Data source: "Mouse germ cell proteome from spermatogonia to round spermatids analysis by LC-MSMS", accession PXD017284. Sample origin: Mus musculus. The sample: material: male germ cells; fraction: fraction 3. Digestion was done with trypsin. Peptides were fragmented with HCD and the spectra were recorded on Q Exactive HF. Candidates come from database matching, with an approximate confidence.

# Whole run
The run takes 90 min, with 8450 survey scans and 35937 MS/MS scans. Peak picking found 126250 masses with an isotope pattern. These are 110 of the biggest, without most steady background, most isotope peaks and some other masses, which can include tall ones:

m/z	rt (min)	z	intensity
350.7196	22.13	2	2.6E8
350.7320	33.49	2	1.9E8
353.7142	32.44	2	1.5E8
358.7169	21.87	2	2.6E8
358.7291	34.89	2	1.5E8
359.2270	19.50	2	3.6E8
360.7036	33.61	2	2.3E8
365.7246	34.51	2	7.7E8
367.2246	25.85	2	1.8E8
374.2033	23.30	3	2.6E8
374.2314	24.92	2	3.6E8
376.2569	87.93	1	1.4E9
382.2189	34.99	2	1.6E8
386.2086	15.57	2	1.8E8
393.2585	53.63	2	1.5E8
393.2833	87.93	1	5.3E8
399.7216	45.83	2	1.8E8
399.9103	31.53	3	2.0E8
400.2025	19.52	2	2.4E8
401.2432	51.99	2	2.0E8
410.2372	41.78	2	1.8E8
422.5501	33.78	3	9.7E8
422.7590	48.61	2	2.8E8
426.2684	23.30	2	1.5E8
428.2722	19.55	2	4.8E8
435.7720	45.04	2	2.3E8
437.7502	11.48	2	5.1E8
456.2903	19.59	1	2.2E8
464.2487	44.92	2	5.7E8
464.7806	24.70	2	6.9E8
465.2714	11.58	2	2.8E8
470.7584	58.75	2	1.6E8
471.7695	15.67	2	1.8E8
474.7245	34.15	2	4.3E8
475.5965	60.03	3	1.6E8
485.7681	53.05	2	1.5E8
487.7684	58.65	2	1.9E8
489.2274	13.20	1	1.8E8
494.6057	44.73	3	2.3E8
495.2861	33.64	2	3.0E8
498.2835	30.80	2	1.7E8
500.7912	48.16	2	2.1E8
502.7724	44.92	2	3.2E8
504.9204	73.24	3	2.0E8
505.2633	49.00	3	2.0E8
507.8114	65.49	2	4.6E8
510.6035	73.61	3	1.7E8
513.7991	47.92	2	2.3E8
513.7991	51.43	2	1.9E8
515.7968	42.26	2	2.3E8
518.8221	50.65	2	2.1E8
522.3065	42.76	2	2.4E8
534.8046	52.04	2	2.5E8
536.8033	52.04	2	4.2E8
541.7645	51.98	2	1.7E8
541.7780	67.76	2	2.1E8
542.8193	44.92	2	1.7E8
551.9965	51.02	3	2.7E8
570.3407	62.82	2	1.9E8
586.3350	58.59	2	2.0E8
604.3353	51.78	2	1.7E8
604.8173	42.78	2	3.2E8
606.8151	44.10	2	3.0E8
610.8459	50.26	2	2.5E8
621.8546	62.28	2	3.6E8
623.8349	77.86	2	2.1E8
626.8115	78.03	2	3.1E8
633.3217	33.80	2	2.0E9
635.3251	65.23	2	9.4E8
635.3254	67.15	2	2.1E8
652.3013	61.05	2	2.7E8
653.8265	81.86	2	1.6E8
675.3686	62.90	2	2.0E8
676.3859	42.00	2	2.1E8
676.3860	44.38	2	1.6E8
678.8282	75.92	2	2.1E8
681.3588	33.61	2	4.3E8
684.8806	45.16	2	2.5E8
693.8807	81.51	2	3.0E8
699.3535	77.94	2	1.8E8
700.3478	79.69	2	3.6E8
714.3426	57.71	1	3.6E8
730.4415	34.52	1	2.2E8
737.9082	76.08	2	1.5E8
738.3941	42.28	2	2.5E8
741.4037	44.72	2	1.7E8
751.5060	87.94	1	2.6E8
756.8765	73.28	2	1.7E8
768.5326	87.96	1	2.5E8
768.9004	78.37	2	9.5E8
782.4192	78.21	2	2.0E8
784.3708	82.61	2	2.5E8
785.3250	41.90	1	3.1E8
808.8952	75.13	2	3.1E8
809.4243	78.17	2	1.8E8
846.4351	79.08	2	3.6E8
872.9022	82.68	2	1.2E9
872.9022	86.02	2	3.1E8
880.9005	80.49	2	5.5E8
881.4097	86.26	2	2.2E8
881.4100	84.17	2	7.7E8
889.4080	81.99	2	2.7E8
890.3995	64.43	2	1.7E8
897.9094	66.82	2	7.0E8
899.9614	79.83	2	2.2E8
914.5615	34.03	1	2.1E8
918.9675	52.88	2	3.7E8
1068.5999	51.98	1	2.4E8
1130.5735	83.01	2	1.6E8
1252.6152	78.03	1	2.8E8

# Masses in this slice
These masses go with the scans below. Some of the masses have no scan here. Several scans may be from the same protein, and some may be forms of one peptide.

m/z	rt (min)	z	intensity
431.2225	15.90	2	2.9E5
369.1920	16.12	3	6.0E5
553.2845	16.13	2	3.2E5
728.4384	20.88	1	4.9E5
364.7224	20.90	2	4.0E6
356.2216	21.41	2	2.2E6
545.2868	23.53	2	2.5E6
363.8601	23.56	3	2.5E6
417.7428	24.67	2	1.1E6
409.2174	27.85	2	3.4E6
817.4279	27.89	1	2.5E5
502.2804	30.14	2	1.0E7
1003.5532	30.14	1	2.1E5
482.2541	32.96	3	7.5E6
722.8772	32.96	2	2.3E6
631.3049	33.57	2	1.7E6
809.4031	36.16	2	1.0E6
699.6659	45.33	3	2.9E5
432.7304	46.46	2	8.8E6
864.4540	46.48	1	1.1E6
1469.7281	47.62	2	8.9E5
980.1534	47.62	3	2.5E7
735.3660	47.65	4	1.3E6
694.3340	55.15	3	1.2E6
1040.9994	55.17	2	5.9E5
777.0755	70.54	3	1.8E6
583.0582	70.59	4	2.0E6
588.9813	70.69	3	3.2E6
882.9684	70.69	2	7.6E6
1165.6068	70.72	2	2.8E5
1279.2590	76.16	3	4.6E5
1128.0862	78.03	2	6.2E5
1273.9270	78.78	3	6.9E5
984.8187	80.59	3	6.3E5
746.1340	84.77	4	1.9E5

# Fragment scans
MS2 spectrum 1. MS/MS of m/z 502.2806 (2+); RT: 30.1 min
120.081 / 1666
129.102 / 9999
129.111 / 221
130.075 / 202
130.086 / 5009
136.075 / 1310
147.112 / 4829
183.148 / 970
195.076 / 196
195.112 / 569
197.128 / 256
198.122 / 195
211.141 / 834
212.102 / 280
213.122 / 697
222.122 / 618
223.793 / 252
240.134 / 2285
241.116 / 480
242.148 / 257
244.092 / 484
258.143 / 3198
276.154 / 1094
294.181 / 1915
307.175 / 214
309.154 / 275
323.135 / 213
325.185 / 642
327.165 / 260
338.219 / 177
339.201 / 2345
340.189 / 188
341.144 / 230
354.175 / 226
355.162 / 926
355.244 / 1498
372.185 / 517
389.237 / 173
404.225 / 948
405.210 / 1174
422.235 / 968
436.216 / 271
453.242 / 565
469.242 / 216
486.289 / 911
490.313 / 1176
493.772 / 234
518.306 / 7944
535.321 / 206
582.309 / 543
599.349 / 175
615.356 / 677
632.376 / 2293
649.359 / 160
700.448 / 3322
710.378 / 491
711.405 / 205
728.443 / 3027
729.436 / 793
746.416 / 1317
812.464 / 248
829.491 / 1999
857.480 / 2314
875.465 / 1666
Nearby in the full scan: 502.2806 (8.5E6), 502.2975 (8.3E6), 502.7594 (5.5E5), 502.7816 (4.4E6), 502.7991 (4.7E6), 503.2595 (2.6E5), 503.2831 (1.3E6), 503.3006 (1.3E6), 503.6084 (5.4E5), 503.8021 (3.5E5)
Match: KENPLQFK, 0.99
Source protein: Radixin (Rdx, P26043)
Marked peaks:
  147.112 y1
  294.181 y2
  422.235 y3
  535.321 y4
  632.376 y5
  746.416 y6
  875.465 y7
  258.143 b2
  372.185 b3
  469.242 b4
  710.378 b6
  129.102 y1-H2O
  130.086 y1-NH3
  404.225 y3-H2O
  405.210 y3-NH3
  615.356 y5-NH3
  240.134 b2-H2O
  241.116 b2-NH3
  354.175 b3-H2O
  355.162 b3-NH3
  493.772 parent-NH3++
  183.148 internal PL-CO
  211.141 internal PL
  212.102 internal NP
  242.148 internal LQ
  244.092 internal EN
  323.135 internal ENP-H2O
  325.185 internal NPL
  339.201 internal PLQ
  341.144 internal ENP
  453.242 internal NPLQ
  120.081 F immonium
Probable second peptide in the scan: RVVYPLEK (2+, m/z 502.30): y2 276.154, b3 355.244, y3 389.237, y4 486.289, b4 518.306, b6 728.443, b7 857.480

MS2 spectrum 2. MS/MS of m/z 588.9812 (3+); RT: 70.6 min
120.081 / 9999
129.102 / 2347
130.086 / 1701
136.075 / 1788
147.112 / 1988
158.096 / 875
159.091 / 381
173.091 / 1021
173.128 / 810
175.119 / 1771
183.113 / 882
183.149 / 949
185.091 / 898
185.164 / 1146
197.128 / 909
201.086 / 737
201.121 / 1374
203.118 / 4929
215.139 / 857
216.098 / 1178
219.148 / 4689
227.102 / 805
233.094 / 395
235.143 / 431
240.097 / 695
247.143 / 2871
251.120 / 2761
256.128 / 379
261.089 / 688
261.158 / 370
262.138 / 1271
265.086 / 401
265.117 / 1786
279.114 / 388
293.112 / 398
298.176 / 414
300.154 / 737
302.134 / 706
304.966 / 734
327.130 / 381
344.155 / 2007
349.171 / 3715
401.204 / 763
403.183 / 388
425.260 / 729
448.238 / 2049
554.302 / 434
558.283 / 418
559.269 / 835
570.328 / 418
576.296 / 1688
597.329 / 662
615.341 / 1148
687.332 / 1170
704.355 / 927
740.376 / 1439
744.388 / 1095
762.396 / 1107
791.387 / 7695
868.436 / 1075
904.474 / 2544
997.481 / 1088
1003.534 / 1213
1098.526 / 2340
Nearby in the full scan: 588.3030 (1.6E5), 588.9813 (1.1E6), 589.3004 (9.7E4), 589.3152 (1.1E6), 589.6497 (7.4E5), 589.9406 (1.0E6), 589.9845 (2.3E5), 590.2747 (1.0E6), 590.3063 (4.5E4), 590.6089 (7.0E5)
Match: VFLTTAEVISQQVSDK, 0.99
Source protein: NADP-dependent malic enzyme (Me1, P06801)
Marked peaks:
  147.112 y1
  262.138 y2
  349.171 y3
  448.238 y4
  576.296 y5
  704.355 y6
  791.387 y7
  904.474 y8
  1003.534 y9
  247.143 b2
  762.396 b7
  129.102 y1-H2O
  130.086 y1-NH3
  558.283 y5-H2O
  559.269 y5-NH3
  687.332 y6-NH3
  615.341 b6-H2O
  744.388 b7-H2O
  219.148 a2
  173.091 internal TA
  173.128 internal IS-CO
  183.113 internal IS-H2O
  197.128 internal LT-H2O
  201.086 internal AE
  201.121 internal IS
  215.139 internal LT
  216.098 internal SQ
  261.158 internal FL
  300.154 internal AEV
  302.134 internal TAE
  344.155 internal SQQ
  401.204 internal TAEV
  403.183 internal TTAE
  120.081 F immonium
Probable second peptide in the scan: FMEYVTEQWELHR (3+, m/z 589.94): y1 175.119, b2 279.114, y3 425.260, y4 554.302, y5 740.376, y6 868.436, y7 997.481, y8 1098.526

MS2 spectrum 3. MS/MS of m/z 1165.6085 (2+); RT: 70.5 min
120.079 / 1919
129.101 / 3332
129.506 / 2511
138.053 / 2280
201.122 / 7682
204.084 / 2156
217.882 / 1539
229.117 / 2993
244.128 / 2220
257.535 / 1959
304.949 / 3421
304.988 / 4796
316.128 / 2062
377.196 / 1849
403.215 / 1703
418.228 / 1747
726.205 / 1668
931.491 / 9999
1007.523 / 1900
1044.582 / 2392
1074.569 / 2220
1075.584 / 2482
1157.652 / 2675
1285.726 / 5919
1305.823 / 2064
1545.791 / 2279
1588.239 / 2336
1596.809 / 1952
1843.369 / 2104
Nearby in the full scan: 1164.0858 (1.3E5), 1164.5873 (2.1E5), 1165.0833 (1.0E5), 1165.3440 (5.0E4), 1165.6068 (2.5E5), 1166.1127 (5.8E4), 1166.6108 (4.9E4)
Match: EVLDKNDMVQLLGPRPFTEK as its M+1 isotope, 0.90
Source protein: Mitochondrial inner membrane m-AAA protease component AFG3L2 (Afg3l2, Q8JZQ2)
Marked peaks:
  377.196 y3
  931.491 y8
  1044.582 y9
  1157.652 y10
  1285.726 y11
  229.117 b2
  129.101 y1-H2O
  201.122 a2
  244.128 internal DK
  120.079 F immonium

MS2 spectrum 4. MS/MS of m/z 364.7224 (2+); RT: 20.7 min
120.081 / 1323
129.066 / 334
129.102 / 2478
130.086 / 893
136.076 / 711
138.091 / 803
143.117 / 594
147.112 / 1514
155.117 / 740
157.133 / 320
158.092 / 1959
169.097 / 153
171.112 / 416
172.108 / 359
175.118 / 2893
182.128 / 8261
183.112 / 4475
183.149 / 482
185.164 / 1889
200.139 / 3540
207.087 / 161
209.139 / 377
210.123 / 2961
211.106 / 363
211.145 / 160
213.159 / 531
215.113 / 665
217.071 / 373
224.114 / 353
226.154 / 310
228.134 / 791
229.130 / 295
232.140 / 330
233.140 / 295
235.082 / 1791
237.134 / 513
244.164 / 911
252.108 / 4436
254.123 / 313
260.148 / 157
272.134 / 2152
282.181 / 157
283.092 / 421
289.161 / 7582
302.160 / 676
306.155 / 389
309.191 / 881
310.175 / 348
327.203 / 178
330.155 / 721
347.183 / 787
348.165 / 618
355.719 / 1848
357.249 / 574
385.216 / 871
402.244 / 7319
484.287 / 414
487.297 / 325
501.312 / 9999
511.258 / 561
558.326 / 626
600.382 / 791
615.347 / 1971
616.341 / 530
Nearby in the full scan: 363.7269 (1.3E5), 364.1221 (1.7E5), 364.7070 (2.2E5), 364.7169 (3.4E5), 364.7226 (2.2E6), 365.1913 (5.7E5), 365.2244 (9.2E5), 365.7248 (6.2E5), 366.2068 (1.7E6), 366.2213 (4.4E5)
Match: QVVIGGR, 0.99
Source protein: Structural maintenance of chromosomes protein 2 (Smc2, Q8CG48)
Marked peaks:
  175.118 y1
  232.140 y2
  289.161 y3
  402.244 y4
  501.312 y5
  600.382 y6
  228.134 b2
  327.203 b3
  158.092 y1-NH3
  215.113 y2-NH3
  272.134 y3-NH3
  385.216 y4-NH3
  484.287 y5-NH3
  210.123 b2-H2O
  211.106 b2-NH3
  309.191 b3-H2O
  310.175 b3-NH3
  200.139 a2
  355.719 parent-H2O++
  143.117 internal IG-CO
  171.112 internal IG
  185.164 internal VI-CO
  213.159 internal VI

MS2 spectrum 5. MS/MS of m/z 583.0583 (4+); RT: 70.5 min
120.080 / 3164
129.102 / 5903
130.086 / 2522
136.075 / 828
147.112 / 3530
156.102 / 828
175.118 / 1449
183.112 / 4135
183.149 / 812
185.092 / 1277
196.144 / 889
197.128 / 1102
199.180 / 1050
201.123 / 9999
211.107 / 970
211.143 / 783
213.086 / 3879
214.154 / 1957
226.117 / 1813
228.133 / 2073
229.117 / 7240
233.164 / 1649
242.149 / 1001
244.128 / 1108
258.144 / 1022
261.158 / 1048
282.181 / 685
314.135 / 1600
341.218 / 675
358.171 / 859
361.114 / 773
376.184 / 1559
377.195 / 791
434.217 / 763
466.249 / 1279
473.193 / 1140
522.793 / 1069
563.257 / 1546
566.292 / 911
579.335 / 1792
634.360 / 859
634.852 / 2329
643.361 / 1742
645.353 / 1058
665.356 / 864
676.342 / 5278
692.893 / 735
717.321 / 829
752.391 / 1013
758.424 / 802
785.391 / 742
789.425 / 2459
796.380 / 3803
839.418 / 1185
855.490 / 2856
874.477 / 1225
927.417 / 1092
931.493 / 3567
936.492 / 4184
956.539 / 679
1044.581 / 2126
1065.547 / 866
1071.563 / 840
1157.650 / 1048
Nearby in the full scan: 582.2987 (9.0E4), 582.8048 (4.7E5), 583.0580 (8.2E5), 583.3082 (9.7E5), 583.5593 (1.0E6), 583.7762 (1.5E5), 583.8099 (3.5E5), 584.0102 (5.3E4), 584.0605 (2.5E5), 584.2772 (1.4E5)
Match: EVLDKNDMVQLLGPRPFTEK, 0.90
Source protein: Mitochondrial inner membrane m-AAA protease component AFG3L2 (Afg3l2, Q8JZQ2)
Marked peaks:
  147.112 y1
  874.477 y7
  931.493 y8
  466.249 y8++
  1044.581 y9
  522.793 y9++
  1157.650 y10
  579.335 y10++
  643.361 y11++
  692.893 y12++
  758.424 y13++
  229.117 b2
  129.102 y1-H2O
  130.086 y1-NH3
  258.144 y2-H2O
  634.360 y11-H2O++
  634.852 y11-NH3++
  211.107 b2-H2O
  796.380 b7-H2O
  927.417 b8-H2O
  201.123 a2
  214.154 internal QL-CO
  228.133 internal VQ
  242.149 internal QL
  244.128 internal DK
  341.218 internal VQL
  358.171 internal DKN
  361.114 internal NDM
  473.193 internal DKND
  120.080 F immonium

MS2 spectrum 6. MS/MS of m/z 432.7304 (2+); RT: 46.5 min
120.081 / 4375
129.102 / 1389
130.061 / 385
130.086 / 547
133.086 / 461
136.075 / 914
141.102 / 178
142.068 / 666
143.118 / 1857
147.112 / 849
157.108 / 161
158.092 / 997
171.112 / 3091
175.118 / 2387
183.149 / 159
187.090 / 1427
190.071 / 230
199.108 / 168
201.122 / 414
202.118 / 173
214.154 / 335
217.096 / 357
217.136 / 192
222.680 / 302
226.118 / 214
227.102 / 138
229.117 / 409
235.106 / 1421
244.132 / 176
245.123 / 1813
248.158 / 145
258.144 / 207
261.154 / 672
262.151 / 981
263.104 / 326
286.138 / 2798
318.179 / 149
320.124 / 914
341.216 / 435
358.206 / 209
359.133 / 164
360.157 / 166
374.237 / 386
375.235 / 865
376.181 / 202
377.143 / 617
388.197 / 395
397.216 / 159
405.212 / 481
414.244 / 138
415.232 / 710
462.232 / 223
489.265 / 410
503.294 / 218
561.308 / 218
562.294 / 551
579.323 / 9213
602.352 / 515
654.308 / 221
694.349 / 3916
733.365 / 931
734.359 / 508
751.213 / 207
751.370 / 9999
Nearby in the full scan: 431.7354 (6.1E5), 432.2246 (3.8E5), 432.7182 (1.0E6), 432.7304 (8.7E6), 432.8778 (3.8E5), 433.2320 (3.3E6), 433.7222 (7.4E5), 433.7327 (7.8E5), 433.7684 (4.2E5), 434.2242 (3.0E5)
Match: LGDFGLSR, 0.99
Source protein: Focal adhesion kinase 1 (Ptk2, P34152) (or a close relative)
Marked peaks:
  175.118 y1
  262.151 y2
  375.235 y3
  579.323 y5
  694.349 y6
  751.370 y7
  171.112 b2
  286.138 b3
  157.108 y1-H2O
  158.092 y1-NH3
  245.123 y2-NH3
  358.206 y3-NH3
  414.244 y4-H2O
  415.232 y4-NH3
  561.308 y5-H2O
  562.294 y5-NH3
  733.365 y7-H2O
  143.118 a2
  258.144 a3
  201.122 internal LS
  235.106 internal DF-CO
  263.104 internal DF
  318.179 internal FGL
  320.124 internal GDF
  377.143 internal GDFG
  405.212 internal FGLS
  120.081 F immonium

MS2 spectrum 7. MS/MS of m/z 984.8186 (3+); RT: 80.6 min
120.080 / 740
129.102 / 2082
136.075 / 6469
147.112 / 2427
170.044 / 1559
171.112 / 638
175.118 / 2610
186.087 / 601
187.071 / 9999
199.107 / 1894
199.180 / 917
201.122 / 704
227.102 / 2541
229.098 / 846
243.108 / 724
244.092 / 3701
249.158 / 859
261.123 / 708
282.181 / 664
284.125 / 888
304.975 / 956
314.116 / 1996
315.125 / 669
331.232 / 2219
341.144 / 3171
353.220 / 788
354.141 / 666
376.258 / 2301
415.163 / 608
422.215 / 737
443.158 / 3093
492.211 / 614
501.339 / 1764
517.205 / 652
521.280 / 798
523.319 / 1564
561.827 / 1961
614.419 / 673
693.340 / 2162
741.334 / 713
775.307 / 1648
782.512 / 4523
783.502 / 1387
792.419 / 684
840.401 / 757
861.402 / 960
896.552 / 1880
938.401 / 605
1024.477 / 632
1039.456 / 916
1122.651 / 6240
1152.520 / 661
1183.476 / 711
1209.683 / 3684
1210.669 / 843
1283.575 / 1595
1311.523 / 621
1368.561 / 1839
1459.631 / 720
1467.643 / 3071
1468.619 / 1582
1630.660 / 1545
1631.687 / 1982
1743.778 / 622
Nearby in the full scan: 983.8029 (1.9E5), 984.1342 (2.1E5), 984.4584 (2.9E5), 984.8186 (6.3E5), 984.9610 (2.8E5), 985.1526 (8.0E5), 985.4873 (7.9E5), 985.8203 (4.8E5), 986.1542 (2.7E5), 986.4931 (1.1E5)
Match: C[+39.9949]IGEGQFGDVHQGVYLSPENPALAVAIK, 0.70; anything else, 0.30
Source protein: Focal adhesion kinase 1 (Ptk2, P34152), if the peptide is right
Marked peaks:
  147.112 y1
  331.232 y3
  501.339 y5
  614.419 y6
  782.512 y8
  896.552 y9
  1122.651 y11
  561.827 y11++
  1209.683 y12
  314.116 b3
  443.158 b4
  775.307 b7
  1183.476 b11
  1368.561 b13
  1467.643 b14
  1743.778 b16
  129.102 y1-H2O
  229.098 a2
  415.163 a4
  171.112 internal IG
  186.087 internal GQ
  187.071 internal GE
  199.107 internal PE-CO
  201.122 internal LS
  227.102 internal PE
  244.092 internal EN
  282.181 internal PAL
  341.144 internal PEN
  353.220 internal PALA
  422.215 internal VHQG
  523.319 internal PALAVA
  120.080 F immonium
  136.075 Y immonium

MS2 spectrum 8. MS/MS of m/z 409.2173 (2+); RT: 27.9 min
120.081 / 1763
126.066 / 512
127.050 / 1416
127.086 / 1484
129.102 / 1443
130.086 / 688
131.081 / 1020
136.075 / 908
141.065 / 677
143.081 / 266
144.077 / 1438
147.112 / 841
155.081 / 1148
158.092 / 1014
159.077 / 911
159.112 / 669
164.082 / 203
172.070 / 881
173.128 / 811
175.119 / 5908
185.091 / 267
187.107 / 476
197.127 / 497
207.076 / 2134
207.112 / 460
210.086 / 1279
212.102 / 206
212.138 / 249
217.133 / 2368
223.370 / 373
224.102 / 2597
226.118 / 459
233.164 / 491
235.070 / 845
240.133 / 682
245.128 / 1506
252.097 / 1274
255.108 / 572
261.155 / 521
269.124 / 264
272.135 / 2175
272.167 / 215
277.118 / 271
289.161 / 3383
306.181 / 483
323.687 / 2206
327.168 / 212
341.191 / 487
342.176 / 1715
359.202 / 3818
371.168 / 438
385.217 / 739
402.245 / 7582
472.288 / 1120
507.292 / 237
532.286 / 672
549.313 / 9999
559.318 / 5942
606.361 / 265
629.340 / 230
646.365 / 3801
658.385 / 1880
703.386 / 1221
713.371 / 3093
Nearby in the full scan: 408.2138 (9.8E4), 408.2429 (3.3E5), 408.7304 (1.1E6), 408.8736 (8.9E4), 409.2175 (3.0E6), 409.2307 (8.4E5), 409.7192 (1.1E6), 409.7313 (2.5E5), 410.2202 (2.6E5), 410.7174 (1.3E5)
Match: NGPFINR, 0.99
Source protein: S1 RNA-binding domain-containing protein 1 (Srbd1, Q497V5)
Marked peaks:
  175.119 y1
  289.161 y2
  402.245 y3
  549.313 y4
  646.365 y5
  323.687 y5++
  703.386 y6
  172.070 b2
  269.124 b3
  158.092 y1-NH3
  272.135 y2-NH3
  385.217 y3-NH3
  532.286 y4-NH3
  629.340 y5-NH3
  252.097 b3-NH3
  144.077 a2
  127.086 internal GP-CO
  155.081 internal GP
  217.133 internal PF-CO
  245.128 internal PF
  120.081 F immonium
Probable second peptide in the scan: GTVSLPSR (2+, m/z 408.73): b2 159.077, y3 359.202, y4 472.288, y5 559.318, y6 658.385

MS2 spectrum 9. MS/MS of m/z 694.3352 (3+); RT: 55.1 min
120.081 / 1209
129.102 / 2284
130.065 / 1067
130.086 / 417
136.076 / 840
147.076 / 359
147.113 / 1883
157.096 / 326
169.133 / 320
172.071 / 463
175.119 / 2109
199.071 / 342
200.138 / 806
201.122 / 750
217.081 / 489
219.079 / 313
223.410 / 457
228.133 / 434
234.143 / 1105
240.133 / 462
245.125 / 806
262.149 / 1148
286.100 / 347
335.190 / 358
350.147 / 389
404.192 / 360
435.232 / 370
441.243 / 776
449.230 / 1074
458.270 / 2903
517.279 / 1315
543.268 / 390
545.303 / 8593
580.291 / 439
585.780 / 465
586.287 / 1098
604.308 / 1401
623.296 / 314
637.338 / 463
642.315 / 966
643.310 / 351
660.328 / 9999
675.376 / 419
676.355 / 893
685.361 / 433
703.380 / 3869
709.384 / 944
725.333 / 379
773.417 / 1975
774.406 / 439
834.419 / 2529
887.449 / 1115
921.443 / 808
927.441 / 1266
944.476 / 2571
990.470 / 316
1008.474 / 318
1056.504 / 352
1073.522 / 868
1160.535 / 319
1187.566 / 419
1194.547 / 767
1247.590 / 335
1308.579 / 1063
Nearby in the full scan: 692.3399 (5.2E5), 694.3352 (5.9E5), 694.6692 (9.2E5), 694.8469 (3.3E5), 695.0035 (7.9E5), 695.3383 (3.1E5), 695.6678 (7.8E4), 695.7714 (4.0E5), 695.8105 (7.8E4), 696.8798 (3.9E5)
Match: KGSMISVMSSEGNIDSPVSR, 0.99
Source protein: Neurofibromin (Nf1, Q04690)
Marked peaks:
  175.119 y1
  262.149 y2
  458.270 y4
  545.303 y5
  660.328 y6
  773.417 y7
  887.449 y8
  944.476 y9
  1073.522 y10
  1160.535 y11
  1247.590 y12
  404.192 b4
  517.279 b5
  604.308 b6
  703.380 b7
  834.419 b8
  921.443 b9
  1008.474 b10
  1194.547 b12
  1308.579 b13
  245.125 y2-NH3
  441.243 y4-NH3
  642.315 y6-H2O
  643.310 y6-NH3
  435.232 y8-H2O++
  927.441 y9-NH3
  1056.504 y10-NH3
  685.361 b7-H2O
  990.470 b10-H2O
  172.071 internal GN
  199.071 internal SE-H2O
  200.138 internal NI-CO
  201.122 internal IS
  217.081 internal SE
  219.079 internal SM
  228.133 internal NI

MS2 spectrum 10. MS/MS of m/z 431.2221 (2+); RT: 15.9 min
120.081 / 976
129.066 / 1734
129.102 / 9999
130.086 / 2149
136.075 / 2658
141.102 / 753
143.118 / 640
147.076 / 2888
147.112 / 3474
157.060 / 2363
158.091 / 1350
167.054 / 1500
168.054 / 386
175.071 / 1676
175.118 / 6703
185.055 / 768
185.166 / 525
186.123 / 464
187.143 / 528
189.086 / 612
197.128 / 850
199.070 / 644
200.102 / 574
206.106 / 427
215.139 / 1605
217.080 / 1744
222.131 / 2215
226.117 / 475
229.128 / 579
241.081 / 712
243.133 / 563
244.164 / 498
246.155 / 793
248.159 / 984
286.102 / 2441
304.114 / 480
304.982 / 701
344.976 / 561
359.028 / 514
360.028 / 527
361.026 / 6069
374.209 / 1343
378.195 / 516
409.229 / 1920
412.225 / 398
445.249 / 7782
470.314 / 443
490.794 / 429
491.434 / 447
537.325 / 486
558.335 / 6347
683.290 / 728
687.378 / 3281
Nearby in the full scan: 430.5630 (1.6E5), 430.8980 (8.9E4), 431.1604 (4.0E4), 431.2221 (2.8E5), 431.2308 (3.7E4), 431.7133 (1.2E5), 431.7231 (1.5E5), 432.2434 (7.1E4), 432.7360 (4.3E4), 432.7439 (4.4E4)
Match: SSELAQAR, 0.99
Source protein: Radixin (Rdx, P26043)
Marked peaks:
  175.118 y1
  246.155 y2
  374.209 y3
  445.249 y4
  558.335 y5
  687.378 y6
  175.071 b2
  304.114 b3
  158.091 y1-NH3
  229.128 y2-NH3
  157.060 b2-H2O
  286.102 b3-H2O
  147.076 a2
  189.086 internal SE-CO
  199.070 internal SE-H2O
  200.102 internal AQ
  215.139 internal EL-CO
  217.080 internal SE
  243.133 internal EL

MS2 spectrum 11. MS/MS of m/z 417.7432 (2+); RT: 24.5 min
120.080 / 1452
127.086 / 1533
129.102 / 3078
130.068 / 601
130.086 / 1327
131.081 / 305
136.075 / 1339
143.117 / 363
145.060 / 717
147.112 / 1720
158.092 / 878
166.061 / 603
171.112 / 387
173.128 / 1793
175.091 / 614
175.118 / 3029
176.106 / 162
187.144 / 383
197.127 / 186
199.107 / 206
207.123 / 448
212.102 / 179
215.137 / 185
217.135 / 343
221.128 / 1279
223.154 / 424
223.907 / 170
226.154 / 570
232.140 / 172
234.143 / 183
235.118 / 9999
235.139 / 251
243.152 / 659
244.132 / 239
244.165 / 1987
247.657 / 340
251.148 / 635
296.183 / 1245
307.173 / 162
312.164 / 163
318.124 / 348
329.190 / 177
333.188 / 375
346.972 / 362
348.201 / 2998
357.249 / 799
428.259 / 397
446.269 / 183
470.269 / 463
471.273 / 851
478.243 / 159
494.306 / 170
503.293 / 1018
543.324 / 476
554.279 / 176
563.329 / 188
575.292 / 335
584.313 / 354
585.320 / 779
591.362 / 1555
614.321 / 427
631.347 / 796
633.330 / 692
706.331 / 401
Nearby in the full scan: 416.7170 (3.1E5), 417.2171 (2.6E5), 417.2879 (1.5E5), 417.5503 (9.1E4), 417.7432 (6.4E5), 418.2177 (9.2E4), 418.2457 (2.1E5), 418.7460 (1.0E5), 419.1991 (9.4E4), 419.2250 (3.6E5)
Match: SGVPHIPK, 0.99
Source protein: Rap guanine nucleotide exchange factor (GEF) 6 (Rapgef6, Q5NCJ5)
Marked peaks:
  147.112 y1
  244.165 y2
  357.249 y3
  494.306 y4
  247.657 y4++
  591.362 y5
  296.183 y5++
  145.060 b2
  478.243 b5
  129.102 y1-H2O
  130.086 y1-NH3
  226.154 y2-H2O

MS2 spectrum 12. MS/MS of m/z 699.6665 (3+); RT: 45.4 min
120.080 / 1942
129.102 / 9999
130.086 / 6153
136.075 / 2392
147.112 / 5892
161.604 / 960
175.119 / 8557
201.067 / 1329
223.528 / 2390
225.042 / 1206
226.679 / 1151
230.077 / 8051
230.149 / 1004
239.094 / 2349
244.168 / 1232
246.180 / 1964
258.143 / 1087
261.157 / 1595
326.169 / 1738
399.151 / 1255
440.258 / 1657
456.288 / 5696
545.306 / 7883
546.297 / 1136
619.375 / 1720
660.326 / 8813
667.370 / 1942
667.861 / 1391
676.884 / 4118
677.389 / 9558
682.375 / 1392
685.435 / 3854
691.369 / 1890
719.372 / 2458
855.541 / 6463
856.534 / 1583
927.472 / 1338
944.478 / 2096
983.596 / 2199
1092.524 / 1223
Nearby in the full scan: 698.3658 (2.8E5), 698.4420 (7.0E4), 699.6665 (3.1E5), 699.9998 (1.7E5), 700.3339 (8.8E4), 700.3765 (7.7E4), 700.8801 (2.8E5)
Against scan 9, this peptide measures about 15.99 Da heavier. Shared peaks include that scan's y1, y5, y6 and y9. Shifted by that mass: that scan's b7 to 719.372.
Match: KGSM[+15.9949]ISVMSSEGNIDSPVSR, 0.80; KGSMISVM[+15.9949]SSEGNIDSPVSR, 0.05
These differ only in where the modification sits.
Source protein: Neurofibromin (Nf1, Q04690)
Marked peaks for the first candidate:
  175.119 y1
  545.306 y5
  660.326 y6
  944.478 y9
  719.372 b7
  440.258 y4-H2O

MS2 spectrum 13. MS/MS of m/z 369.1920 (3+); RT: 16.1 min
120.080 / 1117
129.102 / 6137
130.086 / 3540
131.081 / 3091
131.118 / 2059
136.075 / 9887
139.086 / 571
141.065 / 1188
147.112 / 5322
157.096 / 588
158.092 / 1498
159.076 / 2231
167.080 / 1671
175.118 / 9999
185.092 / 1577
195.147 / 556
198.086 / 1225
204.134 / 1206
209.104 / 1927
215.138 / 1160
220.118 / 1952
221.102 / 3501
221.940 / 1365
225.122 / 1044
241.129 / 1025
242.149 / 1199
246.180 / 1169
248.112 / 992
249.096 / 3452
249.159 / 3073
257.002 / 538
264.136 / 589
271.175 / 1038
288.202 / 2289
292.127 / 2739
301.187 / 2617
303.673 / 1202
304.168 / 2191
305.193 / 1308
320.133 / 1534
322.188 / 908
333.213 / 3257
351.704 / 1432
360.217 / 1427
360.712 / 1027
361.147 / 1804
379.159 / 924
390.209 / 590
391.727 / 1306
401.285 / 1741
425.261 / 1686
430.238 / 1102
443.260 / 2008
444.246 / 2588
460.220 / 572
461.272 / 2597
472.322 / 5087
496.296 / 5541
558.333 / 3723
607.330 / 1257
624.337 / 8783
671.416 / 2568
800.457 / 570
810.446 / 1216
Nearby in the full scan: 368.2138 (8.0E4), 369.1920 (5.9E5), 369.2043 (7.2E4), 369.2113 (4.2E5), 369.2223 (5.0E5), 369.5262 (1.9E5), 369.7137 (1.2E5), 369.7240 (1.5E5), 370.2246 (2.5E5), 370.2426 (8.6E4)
Match: GTM[+15.9949]ELTRPGK, 0.99
Source protein: Protein arginine N-methyltransferase 7 (Prmt7, Q922X9)
Marked peaks:
  147.112 y1
  204.134 y2
  301.187 y3
  558.333 y5
  671.416 y6
  800.457 y7
  159.076 b2
  129.102 y1-H2O
  130.086 y1-NH3
  391.727 y7-H2O++
  141.065 b2-H2O
  131.081 a2

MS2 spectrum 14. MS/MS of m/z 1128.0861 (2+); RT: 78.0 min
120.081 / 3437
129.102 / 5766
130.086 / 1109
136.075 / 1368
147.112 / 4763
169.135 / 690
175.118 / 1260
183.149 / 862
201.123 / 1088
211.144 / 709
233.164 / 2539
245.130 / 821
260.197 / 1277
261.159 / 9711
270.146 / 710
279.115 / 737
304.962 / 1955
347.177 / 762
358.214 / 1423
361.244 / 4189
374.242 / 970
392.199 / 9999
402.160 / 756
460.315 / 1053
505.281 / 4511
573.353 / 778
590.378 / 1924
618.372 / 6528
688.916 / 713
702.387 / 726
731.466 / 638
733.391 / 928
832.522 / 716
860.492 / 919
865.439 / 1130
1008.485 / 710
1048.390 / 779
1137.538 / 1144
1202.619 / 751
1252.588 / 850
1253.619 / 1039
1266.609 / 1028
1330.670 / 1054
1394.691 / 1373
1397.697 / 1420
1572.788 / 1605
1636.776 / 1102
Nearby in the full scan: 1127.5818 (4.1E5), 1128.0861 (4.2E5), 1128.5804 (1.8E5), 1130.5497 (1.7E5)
Match: LFMLLLEKEEQM[+15.9949]DGTVTLK as its M+1 isotope, 0.99
Source protein: DNA damage-binding protein 1 (Ddb1, Q3U1J4)
Marked peaks:
  147.112 y1
  260.197 y2
  361.244 y3
  460.315 y4
  1008.485 y9
  1137.538 y10
  1266.609 y11
  1394.691 y12
  261.159 b2
  392.199 b3
  505.281 b4
  618.372 b5
  731.466 b6
  860.492 b7
  1636.776 b13
  129.102 y1-H2O
  130.086 y1-NH3
  1572.788 b13-CH4SO
  233.164 a2
  201.123 internal TV
  245.130 internal ML
  279.115 internal FM
  358.214 internal MLL
  120.081 F immonium

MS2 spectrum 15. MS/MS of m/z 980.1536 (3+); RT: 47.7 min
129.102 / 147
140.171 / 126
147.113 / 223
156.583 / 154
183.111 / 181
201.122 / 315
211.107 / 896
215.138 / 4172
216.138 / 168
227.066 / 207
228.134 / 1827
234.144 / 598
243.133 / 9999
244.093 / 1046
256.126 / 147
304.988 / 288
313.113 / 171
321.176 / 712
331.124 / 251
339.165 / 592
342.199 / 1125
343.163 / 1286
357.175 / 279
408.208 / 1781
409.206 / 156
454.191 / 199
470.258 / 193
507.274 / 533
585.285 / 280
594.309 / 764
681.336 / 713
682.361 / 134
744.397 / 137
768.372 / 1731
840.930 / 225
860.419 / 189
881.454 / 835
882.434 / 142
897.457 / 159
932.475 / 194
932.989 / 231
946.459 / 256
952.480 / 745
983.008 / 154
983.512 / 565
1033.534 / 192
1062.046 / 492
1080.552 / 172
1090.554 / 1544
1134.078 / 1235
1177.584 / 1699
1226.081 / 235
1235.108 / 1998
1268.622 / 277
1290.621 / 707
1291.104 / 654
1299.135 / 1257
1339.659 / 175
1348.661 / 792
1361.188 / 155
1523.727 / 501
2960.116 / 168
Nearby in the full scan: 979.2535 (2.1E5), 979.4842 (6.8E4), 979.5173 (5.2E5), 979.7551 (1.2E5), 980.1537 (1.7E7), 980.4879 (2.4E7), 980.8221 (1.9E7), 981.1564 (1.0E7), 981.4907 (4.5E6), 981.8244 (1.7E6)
Match: IEVQDSSGGTTALRPSASTQALSSSVSSSK, 0.99
Source protein: DNA damage-binding protein 1 (Ddb1, Q3U1J4)
Marked peaks:
  147.113 y1
  234.144 y2
  321.176 y3
  408.208 y4
  507.274 y5
  594.309 y6
  681.336 y7
  768.372 y8
  881.454 y9
  952.480 y10
  1080.552 y11
  1268.622 y13
  1339.659 y14
  1523.727 y16
  932.475 y19++
  983.008 y20++
  1033.534 y21++
  1062.046 y22++
  1090.554 y23++
  1134.078 y24++
  1177.584 y25++
  1235.108 y26++
  1299.135 y27++
  1348.661 y28++
  243.133 b2
  342.199 b3
  470.258 b4
  585.285 b5
  129.102 y1-H2O
  216.138 y2-H2O
  1226.081 y26-H2O++
  1290.621 y27-NH3++
  215.138 a2
  183.111 internal LS-H2O
  201.122 internal LS
  228.134 internal VQ
  244.093 internal QD
  256.126 internal PSA
  313.113 internal QDS-H2O
  331.124 internal QDS
  339.165 internal EVQ-H2O
  357.175 internal EVQ

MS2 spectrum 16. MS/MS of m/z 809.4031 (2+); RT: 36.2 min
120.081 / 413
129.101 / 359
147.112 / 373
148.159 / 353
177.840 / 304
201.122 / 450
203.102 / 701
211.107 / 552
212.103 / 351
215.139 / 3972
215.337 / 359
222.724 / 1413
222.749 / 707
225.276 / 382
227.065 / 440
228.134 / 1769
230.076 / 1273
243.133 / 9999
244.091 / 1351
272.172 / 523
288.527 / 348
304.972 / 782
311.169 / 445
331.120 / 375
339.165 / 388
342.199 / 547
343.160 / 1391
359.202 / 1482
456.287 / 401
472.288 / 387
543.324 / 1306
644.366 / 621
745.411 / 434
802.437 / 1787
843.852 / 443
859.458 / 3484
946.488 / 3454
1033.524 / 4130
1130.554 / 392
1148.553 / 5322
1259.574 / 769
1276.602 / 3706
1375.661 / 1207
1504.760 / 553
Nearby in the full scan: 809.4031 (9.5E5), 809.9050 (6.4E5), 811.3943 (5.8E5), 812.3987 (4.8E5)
Match: IEVQDSSGGTTALRPS, 0.99
Source protein: DNA damage-binding protein 1 (Ddb1, Q3U1J4)
Marked peaks:
  203.102 y2
  359.202 y3
  472.288 y4
  543.324 y5
  644.366 y6
  745.411 y7
  802.437 y8
  859.458 y9
  946.488 y10
  1033.524 y11
  1148.553 y12
  1276.602 y13
  1375.661 y14
  243.133 b2
  342.199 b3
  1130.554 y12-H2O
  1259.574 y13-NH3
  215.139 a2
  228.134 internal VQ
  244.091 internal QD
  331.120 internal QDS
  343.160 internal VQD

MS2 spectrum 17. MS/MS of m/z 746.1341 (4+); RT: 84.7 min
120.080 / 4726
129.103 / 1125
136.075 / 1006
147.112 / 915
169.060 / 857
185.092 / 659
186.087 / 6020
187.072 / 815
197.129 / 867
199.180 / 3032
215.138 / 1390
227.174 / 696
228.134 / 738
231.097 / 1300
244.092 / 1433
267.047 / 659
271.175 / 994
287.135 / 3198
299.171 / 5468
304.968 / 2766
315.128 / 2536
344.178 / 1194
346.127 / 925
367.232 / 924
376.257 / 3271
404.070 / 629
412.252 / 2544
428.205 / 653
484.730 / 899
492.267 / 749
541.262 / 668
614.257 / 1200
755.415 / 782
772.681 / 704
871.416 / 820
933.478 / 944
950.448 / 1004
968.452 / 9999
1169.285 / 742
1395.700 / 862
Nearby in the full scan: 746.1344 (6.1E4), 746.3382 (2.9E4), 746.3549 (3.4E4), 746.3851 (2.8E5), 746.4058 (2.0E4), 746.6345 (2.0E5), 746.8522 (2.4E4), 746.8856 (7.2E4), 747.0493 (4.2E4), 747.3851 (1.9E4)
Match: ANILITELFDTELIGEGALPSYEHAHK, 0.90
Source protein: Protein arginine N-methyltransferase 7 (Prmt7, Q922X9)
Marked peaks:
  147.112 y1
  492.267 y4
  871.416 y7
  968.452 y8
  484.730 y8++
  186.087 b2
  299.171 b3
  412.252 b4
  755.415 b7
  129.103 y1-H2O
  950.448 y8-H2O
  169.060 b2-NH3
  271.175 a3
  185.092 internal PS
  187.072 internal GE
  197.129 internal IT-H2O
  199.180 internal IL-CO
  215.138 internal IT
  227.174 internal IL
  228.134 internal NI
  231.097 internal TE
  244.092 internal GEG
  315.128 internal GEGA
  344.178 internal ITE
  614.257 internal PSYEH
  120.080 F immonium
  136.075 Y immonium

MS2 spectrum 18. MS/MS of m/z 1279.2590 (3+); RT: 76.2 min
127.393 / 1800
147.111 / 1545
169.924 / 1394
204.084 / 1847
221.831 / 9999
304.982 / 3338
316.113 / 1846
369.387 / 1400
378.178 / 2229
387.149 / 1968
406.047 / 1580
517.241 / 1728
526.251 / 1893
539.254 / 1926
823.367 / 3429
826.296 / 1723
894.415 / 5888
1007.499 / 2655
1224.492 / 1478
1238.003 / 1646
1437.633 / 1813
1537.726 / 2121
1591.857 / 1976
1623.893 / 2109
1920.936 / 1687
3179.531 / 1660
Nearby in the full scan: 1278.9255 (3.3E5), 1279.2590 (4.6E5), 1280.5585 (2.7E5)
Match: DAEALAAAQQHFNAVSAGLSSNEDGAEATLAGQM[+15.9949]IAC[+57.0215]K as its M+2 isotope, 0.60; anything else, 0.40
Source protein: Structural maintenance of chromosomes protein 2 (Smc2, Q8CG48), if the peptide is right
Marked peaks:
  147.111 y1
  378.178 y3
  823.367 y7
  894.415 y8
  1007.499 y9
  316.113 b3
  387.149 b4
  1537.726 b15

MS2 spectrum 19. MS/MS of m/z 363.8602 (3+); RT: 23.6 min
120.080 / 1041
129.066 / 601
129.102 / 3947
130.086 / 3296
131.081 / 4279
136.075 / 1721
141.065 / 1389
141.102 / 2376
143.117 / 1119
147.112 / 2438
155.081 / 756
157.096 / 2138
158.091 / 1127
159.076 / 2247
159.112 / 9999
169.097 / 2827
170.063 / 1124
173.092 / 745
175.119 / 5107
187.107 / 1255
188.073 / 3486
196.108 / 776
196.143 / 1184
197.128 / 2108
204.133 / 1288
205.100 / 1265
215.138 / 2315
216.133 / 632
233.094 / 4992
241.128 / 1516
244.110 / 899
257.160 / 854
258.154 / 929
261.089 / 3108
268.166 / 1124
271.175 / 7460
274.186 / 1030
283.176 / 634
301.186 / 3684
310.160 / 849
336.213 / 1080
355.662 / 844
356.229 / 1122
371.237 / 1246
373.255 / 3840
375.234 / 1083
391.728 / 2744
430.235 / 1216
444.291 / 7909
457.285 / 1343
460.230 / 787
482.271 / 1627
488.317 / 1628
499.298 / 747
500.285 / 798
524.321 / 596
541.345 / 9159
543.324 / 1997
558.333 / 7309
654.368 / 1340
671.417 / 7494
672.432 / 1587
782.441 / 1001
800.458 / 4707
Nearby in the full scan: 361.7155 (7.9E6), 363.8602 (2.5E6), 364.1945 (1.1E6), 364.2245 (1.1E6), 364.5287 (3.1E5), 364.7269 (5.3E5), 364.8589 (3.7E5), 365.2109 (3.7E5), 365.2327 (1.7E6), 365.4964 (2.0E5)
Relative to scan 13, the neutral mass is about 16.00 Da lighter. The peaks in common include that scan's b2, y1, y2, y3, y5, y6 and y7.
Match: GTMELTRPGK, 0.99
Source protein: Protein arginine N-methyltransferase 7 (Prmt7, Q922X9)
Marked peaks:
  147.112 y1
  204.133 y2
  301.186 y3
  457.285 y4
  558.333 y5
  671.417 y6
  336.213 y6++
  800.458 y7
  159.076 b2
  129.102 y1-H2O
  130.086 y1-NH3
  187.107 y2-NH3
  283.176 y3-H2O
  782.441 y7-H2O
  391.728 y7-H2O++
  141.065 b2-H2O
  131.081 a2
  371.237 internal LTR

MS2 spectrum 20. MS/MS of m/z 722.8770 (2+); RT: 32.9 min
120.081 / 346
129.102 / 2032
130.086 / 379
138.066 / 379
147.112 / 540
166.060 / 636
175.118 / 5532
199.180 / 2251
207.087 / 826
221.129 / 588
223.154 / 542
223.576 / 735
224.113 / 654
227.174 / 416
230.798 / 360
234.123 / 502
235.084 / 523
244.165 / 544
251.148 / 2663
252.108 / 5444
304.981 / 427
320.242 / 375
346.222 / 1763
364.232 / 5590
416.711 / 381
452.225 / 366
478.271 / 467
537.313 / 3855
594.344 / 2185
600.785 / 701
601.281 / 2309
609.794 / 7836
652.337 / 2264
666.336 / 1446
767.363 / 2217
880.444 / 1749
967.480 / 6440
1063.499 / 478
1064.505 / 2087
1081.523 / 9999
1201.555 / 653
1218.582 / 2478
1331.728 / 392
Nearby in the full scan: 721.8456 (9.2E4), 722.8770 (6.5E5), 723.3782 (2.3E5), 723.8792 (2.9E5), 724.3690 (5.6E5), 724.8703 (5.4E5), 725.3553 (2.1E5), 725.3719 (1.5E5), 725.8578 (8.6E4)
Match: ILHNSLDDSFKR, 0.99
Source protein: S1 RNA-binding domain-containing protein 1 (Srbd1, Q497V5)
Marked peaks:
  175.118 y1
  537.313 y4
  652.337 y5
  767.363 y6
  880.444 y7
  967.480 y8
  1081.523 y9
  1218.582 y10
  609.794 y10++
  666.336 y11++
  227.174 b2
  364.232 b3
  478.271 b4
  1064.505 y9-NH3
  1201.555 y10-NH3
  600.785 y10-H2O++
  601.281 y10-NH3++
  346.222 b3-H2O
  199.180 a2
  223.154 internal LH-CO
  224.113 internal HN-CO
  251.148 internal LH
  252.108 internal HN
  452.225 internal LHNS
  120.081 F immonium

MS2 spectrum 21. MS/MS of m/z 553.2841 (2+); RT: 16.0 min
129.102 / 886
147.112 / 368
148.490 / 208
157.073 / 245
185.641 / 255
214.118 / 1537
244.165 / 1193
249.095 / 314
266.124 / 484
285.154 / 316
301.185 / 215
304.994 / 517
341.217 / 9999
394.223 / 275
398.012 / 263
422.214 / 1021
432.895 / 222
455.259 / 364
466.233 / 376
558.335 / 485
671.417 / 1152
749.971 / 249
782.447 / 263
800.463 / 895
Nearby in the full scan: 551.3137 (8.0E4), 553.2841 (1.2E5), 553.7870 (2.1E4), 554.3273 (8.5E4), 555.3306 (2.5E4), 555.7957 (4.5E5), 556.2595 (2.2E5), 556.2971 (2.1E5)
The same neutral mass as scan 13, at another charge and at about the same time. Recurring here: that scan's y1, y3, y5, y6 and y7.
Match: GTM[+15.9949]ELTRPGK, 0.99
Source protein: Protein arginine N-methyltransferase 7 (Prmt7, Q922X9)
Marked peaks:
  147.112 y1
  301.185 y3
  558.335 y5
  671.417 y6
  800.463 y7
  129.102 y1-H2O
  782.447 y7-H2O

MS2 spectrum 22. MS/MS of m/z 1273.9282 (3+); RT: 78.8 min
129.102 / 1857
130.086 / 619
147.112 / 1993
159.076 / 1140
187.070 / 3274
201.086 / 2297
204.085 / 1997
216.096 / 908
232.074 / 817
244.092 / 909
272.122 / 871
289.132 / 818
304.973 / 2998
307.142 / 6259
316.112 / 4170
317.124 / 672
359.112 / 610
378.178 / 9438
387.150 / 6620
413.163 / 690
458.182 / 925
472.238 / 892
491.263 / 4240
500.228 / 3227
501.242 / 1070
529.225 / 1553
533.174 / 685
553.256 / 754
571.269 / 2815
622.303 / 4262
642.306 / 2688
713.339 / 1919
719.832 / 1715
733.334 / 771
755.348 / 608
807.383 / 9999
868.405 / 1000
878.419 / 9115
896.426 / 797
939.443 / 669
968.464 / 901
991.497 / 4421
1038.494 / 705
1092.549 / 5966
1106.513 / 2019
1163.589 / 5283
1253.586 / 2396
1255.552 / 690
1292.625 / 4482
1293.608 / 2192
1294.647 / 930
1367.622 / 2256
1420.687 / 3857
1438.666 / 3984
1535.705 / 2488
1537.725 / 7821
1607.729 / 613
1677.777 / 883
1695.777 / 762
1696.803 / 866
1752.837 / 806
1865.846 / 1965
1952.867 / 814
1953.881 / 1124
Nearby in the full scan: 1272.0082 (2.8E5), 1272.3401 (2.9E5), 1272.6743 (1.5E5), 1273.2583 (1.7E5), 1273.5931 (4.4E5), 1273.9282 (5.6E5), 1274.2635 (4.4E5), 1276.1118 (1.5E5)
Match: DAEALAAAQQHFNAVSAGLSSNEDGAEATLAGQMIAC[+57.0215]K as its M+2 isotope, 0.99
Source protein: Structural maintenance of chromosomes protein 2 (Smc2, Q8CG48)
Marked peaks:
  147.112 y1
  307.142 y2
  378.178 y3
  491.263 y4
  622.303 y5
  807.383 y7
  878.419 y8
  991.497 y9
  1092.549 y10
  1163.589 y11
  1292.625 y12
  1420.687 y14
  1535.705 y15
  1865.846 y18
  1952.867 y19
  187.070 b2
  316.112 b3
  387.150 b4
  500.228 b5
  571.269 b6
  642.306 b7
  713.339 b8
  1106.513 b11
  1253.586 b12
  1367.622 b13
  1438.666 b14
  719.832 b14++
  1537.725 b15
  1695.777 b17
  1752.837 b18
  129.102 y1-H2O
  130.086 y1-NH3
  289.132 y2-H2O
  733.334 y6-NH3
  553.256 b6-H2O
  1607.729 b16-NH3
  1677.777 b17-H2O
  868.405 b18-NH3++
  968.464 b20-NH3++
  159.076 a2
  472.238 a5
  201.086 internal AE
  216.096 internal SAG
  232.074 internal AC[+57.0215]
  244.092 internal NE
  272.122 internal AEA
  317.124 internal GQM
  1953.881 y19 iso1

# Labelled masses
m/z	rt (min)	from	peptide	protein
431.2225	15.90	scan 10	SSELAQAR	Rdx
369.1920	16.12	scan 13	GTM[+15.9949]ELTRPGK	Prmt7
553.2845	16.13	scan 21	GTM[+15.9949]ELTRPGK	Prmt7
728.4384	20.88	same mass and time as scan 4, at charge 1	QVVIGGR	Smc2
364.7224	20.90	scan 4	QVVIGGR	Smc2
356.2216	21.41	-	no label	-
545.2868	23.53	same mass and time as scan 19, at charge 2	GTMELTRPGK	Prmt7
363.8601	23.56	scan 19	GTMELTRPGK	Prmt7
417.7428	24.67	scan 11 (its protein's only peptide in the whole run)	SGVPHIPK	Rapgef6 (rests on one peptide)
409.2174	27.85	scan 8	NGPFINR	Srbd1
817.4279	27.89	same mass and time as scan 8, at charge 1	NGPFINR	Srbd1
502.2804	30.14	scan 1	KENPLQFK	Rdx
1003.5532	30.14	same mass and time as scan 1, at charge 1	KENPLQFK	Rdx
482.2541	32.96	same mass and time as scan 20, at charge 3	ILHNSLDDSFKR	Srbd1
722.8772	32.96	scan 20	ILHNSLDDSFKR	Srbd1
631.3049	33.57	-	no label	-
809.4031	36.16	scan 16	IEVQDSSGGTTALRPS	Ddb1
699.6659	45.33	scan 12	KGSM[+15.9949]ISVMSSEGNIDSPVSR (site uncertain)	Nf1
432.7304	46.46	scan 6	LGDFGLSR	Ptk2 (or a close relative)
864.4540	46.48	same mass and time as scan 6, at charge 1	LGDFGLSR	Ptk2 (or a close relative)
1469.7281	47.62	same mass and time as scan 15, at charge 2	IEVQDSSGGTTALRPSASTQALSSSVSSSK	Ddb1
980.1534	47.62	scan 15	IEVQDSSGGTTALRPSASTQALSSSVSSSK	Ddb1
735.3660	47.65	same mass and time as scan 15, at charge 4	IEVQDSSGGTTALRPSASTQALSSSVSSSK	Ddb1
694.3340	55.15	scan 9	KGSMISVMSSEGNIDSPVSR	Nf1
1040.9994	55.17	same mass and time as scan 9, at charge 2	KGSMISVMSSEGNIDSPVSR	Nf1
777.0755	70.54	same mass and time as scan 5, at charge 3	EVLDKNDMVQLLGPRPFTEK	Afg3l2
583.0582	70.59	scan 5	EVLDKNDMVQLLGPRPFTEK	Afg3l2
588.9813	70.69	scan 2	VFLTTAEVISQQVSDK	Me1
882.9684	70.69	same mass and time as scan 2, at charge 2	VFLTTAEVISQQVSDK	Me1
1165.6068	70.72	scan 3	EVLDKNDMVQLLGPRPFTEK as its M+1 isotope	Afg3l2
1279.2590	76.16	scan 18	DAEALAAAQQHFNAVSAGLSSNEDGAEATLAGQM[+15.9949]IAC[+57.0215]K as its M+2 isotope (uncertain)	Smc2, if the peptide is right
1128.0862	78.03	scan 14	LFMLLLEKEEQM[+15.9949]DGTVTLK as its M+1 isotope	Ddb1
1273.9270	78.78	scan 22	DAEALAAAQQHFNAVSAGLSSNEDGAEATLAGQMIAC[+57.0215]K as its M+2 isotope	Smc2
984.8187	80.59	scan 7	C[+39.9949]IGEGQFGDVHQGVYLSPENPALAVAIK (uncertain)	Ptk2, if the peptide is right
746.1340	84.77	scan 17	ANILITELFDTELIGEGALPSYEHAHK	Prmt7

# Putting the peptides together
- Scans 1 and 10: 2 peptides of Radixin (Rdx, P26043). These scans cover residues 72-79 and 532-539 of its 583 residues.
- Scans 4 and 22: 2 peptides of Structural maintenance of chromosomes protein 2 (Smc2, Q8CG48). These scans cover residues 106-112 and 369-406 of its 1191 residues. Scan 18 may belong here too.
- Scans 8 and 20: 2 peptides of S1 RNA-binding domain-containing protein 1 (Srbd1, Q497V5). These scans cover residues 479-490 and 734-740 of its 982 residues.
- Scans 13, 17, 19 and 21: 2 peptides of Protein arginine N-methyltransferase 7 (Prmt7, Q922X9). These scans cover residues 138-164 and 598-607 of its 692 residues.
- Scans 14, 15 and 16: 3 peptides of DNA damage-binding protein 1 (Ddb1, Q3U1J4). These scans cover residues 280-298 and 740-769 of its 1140 residues.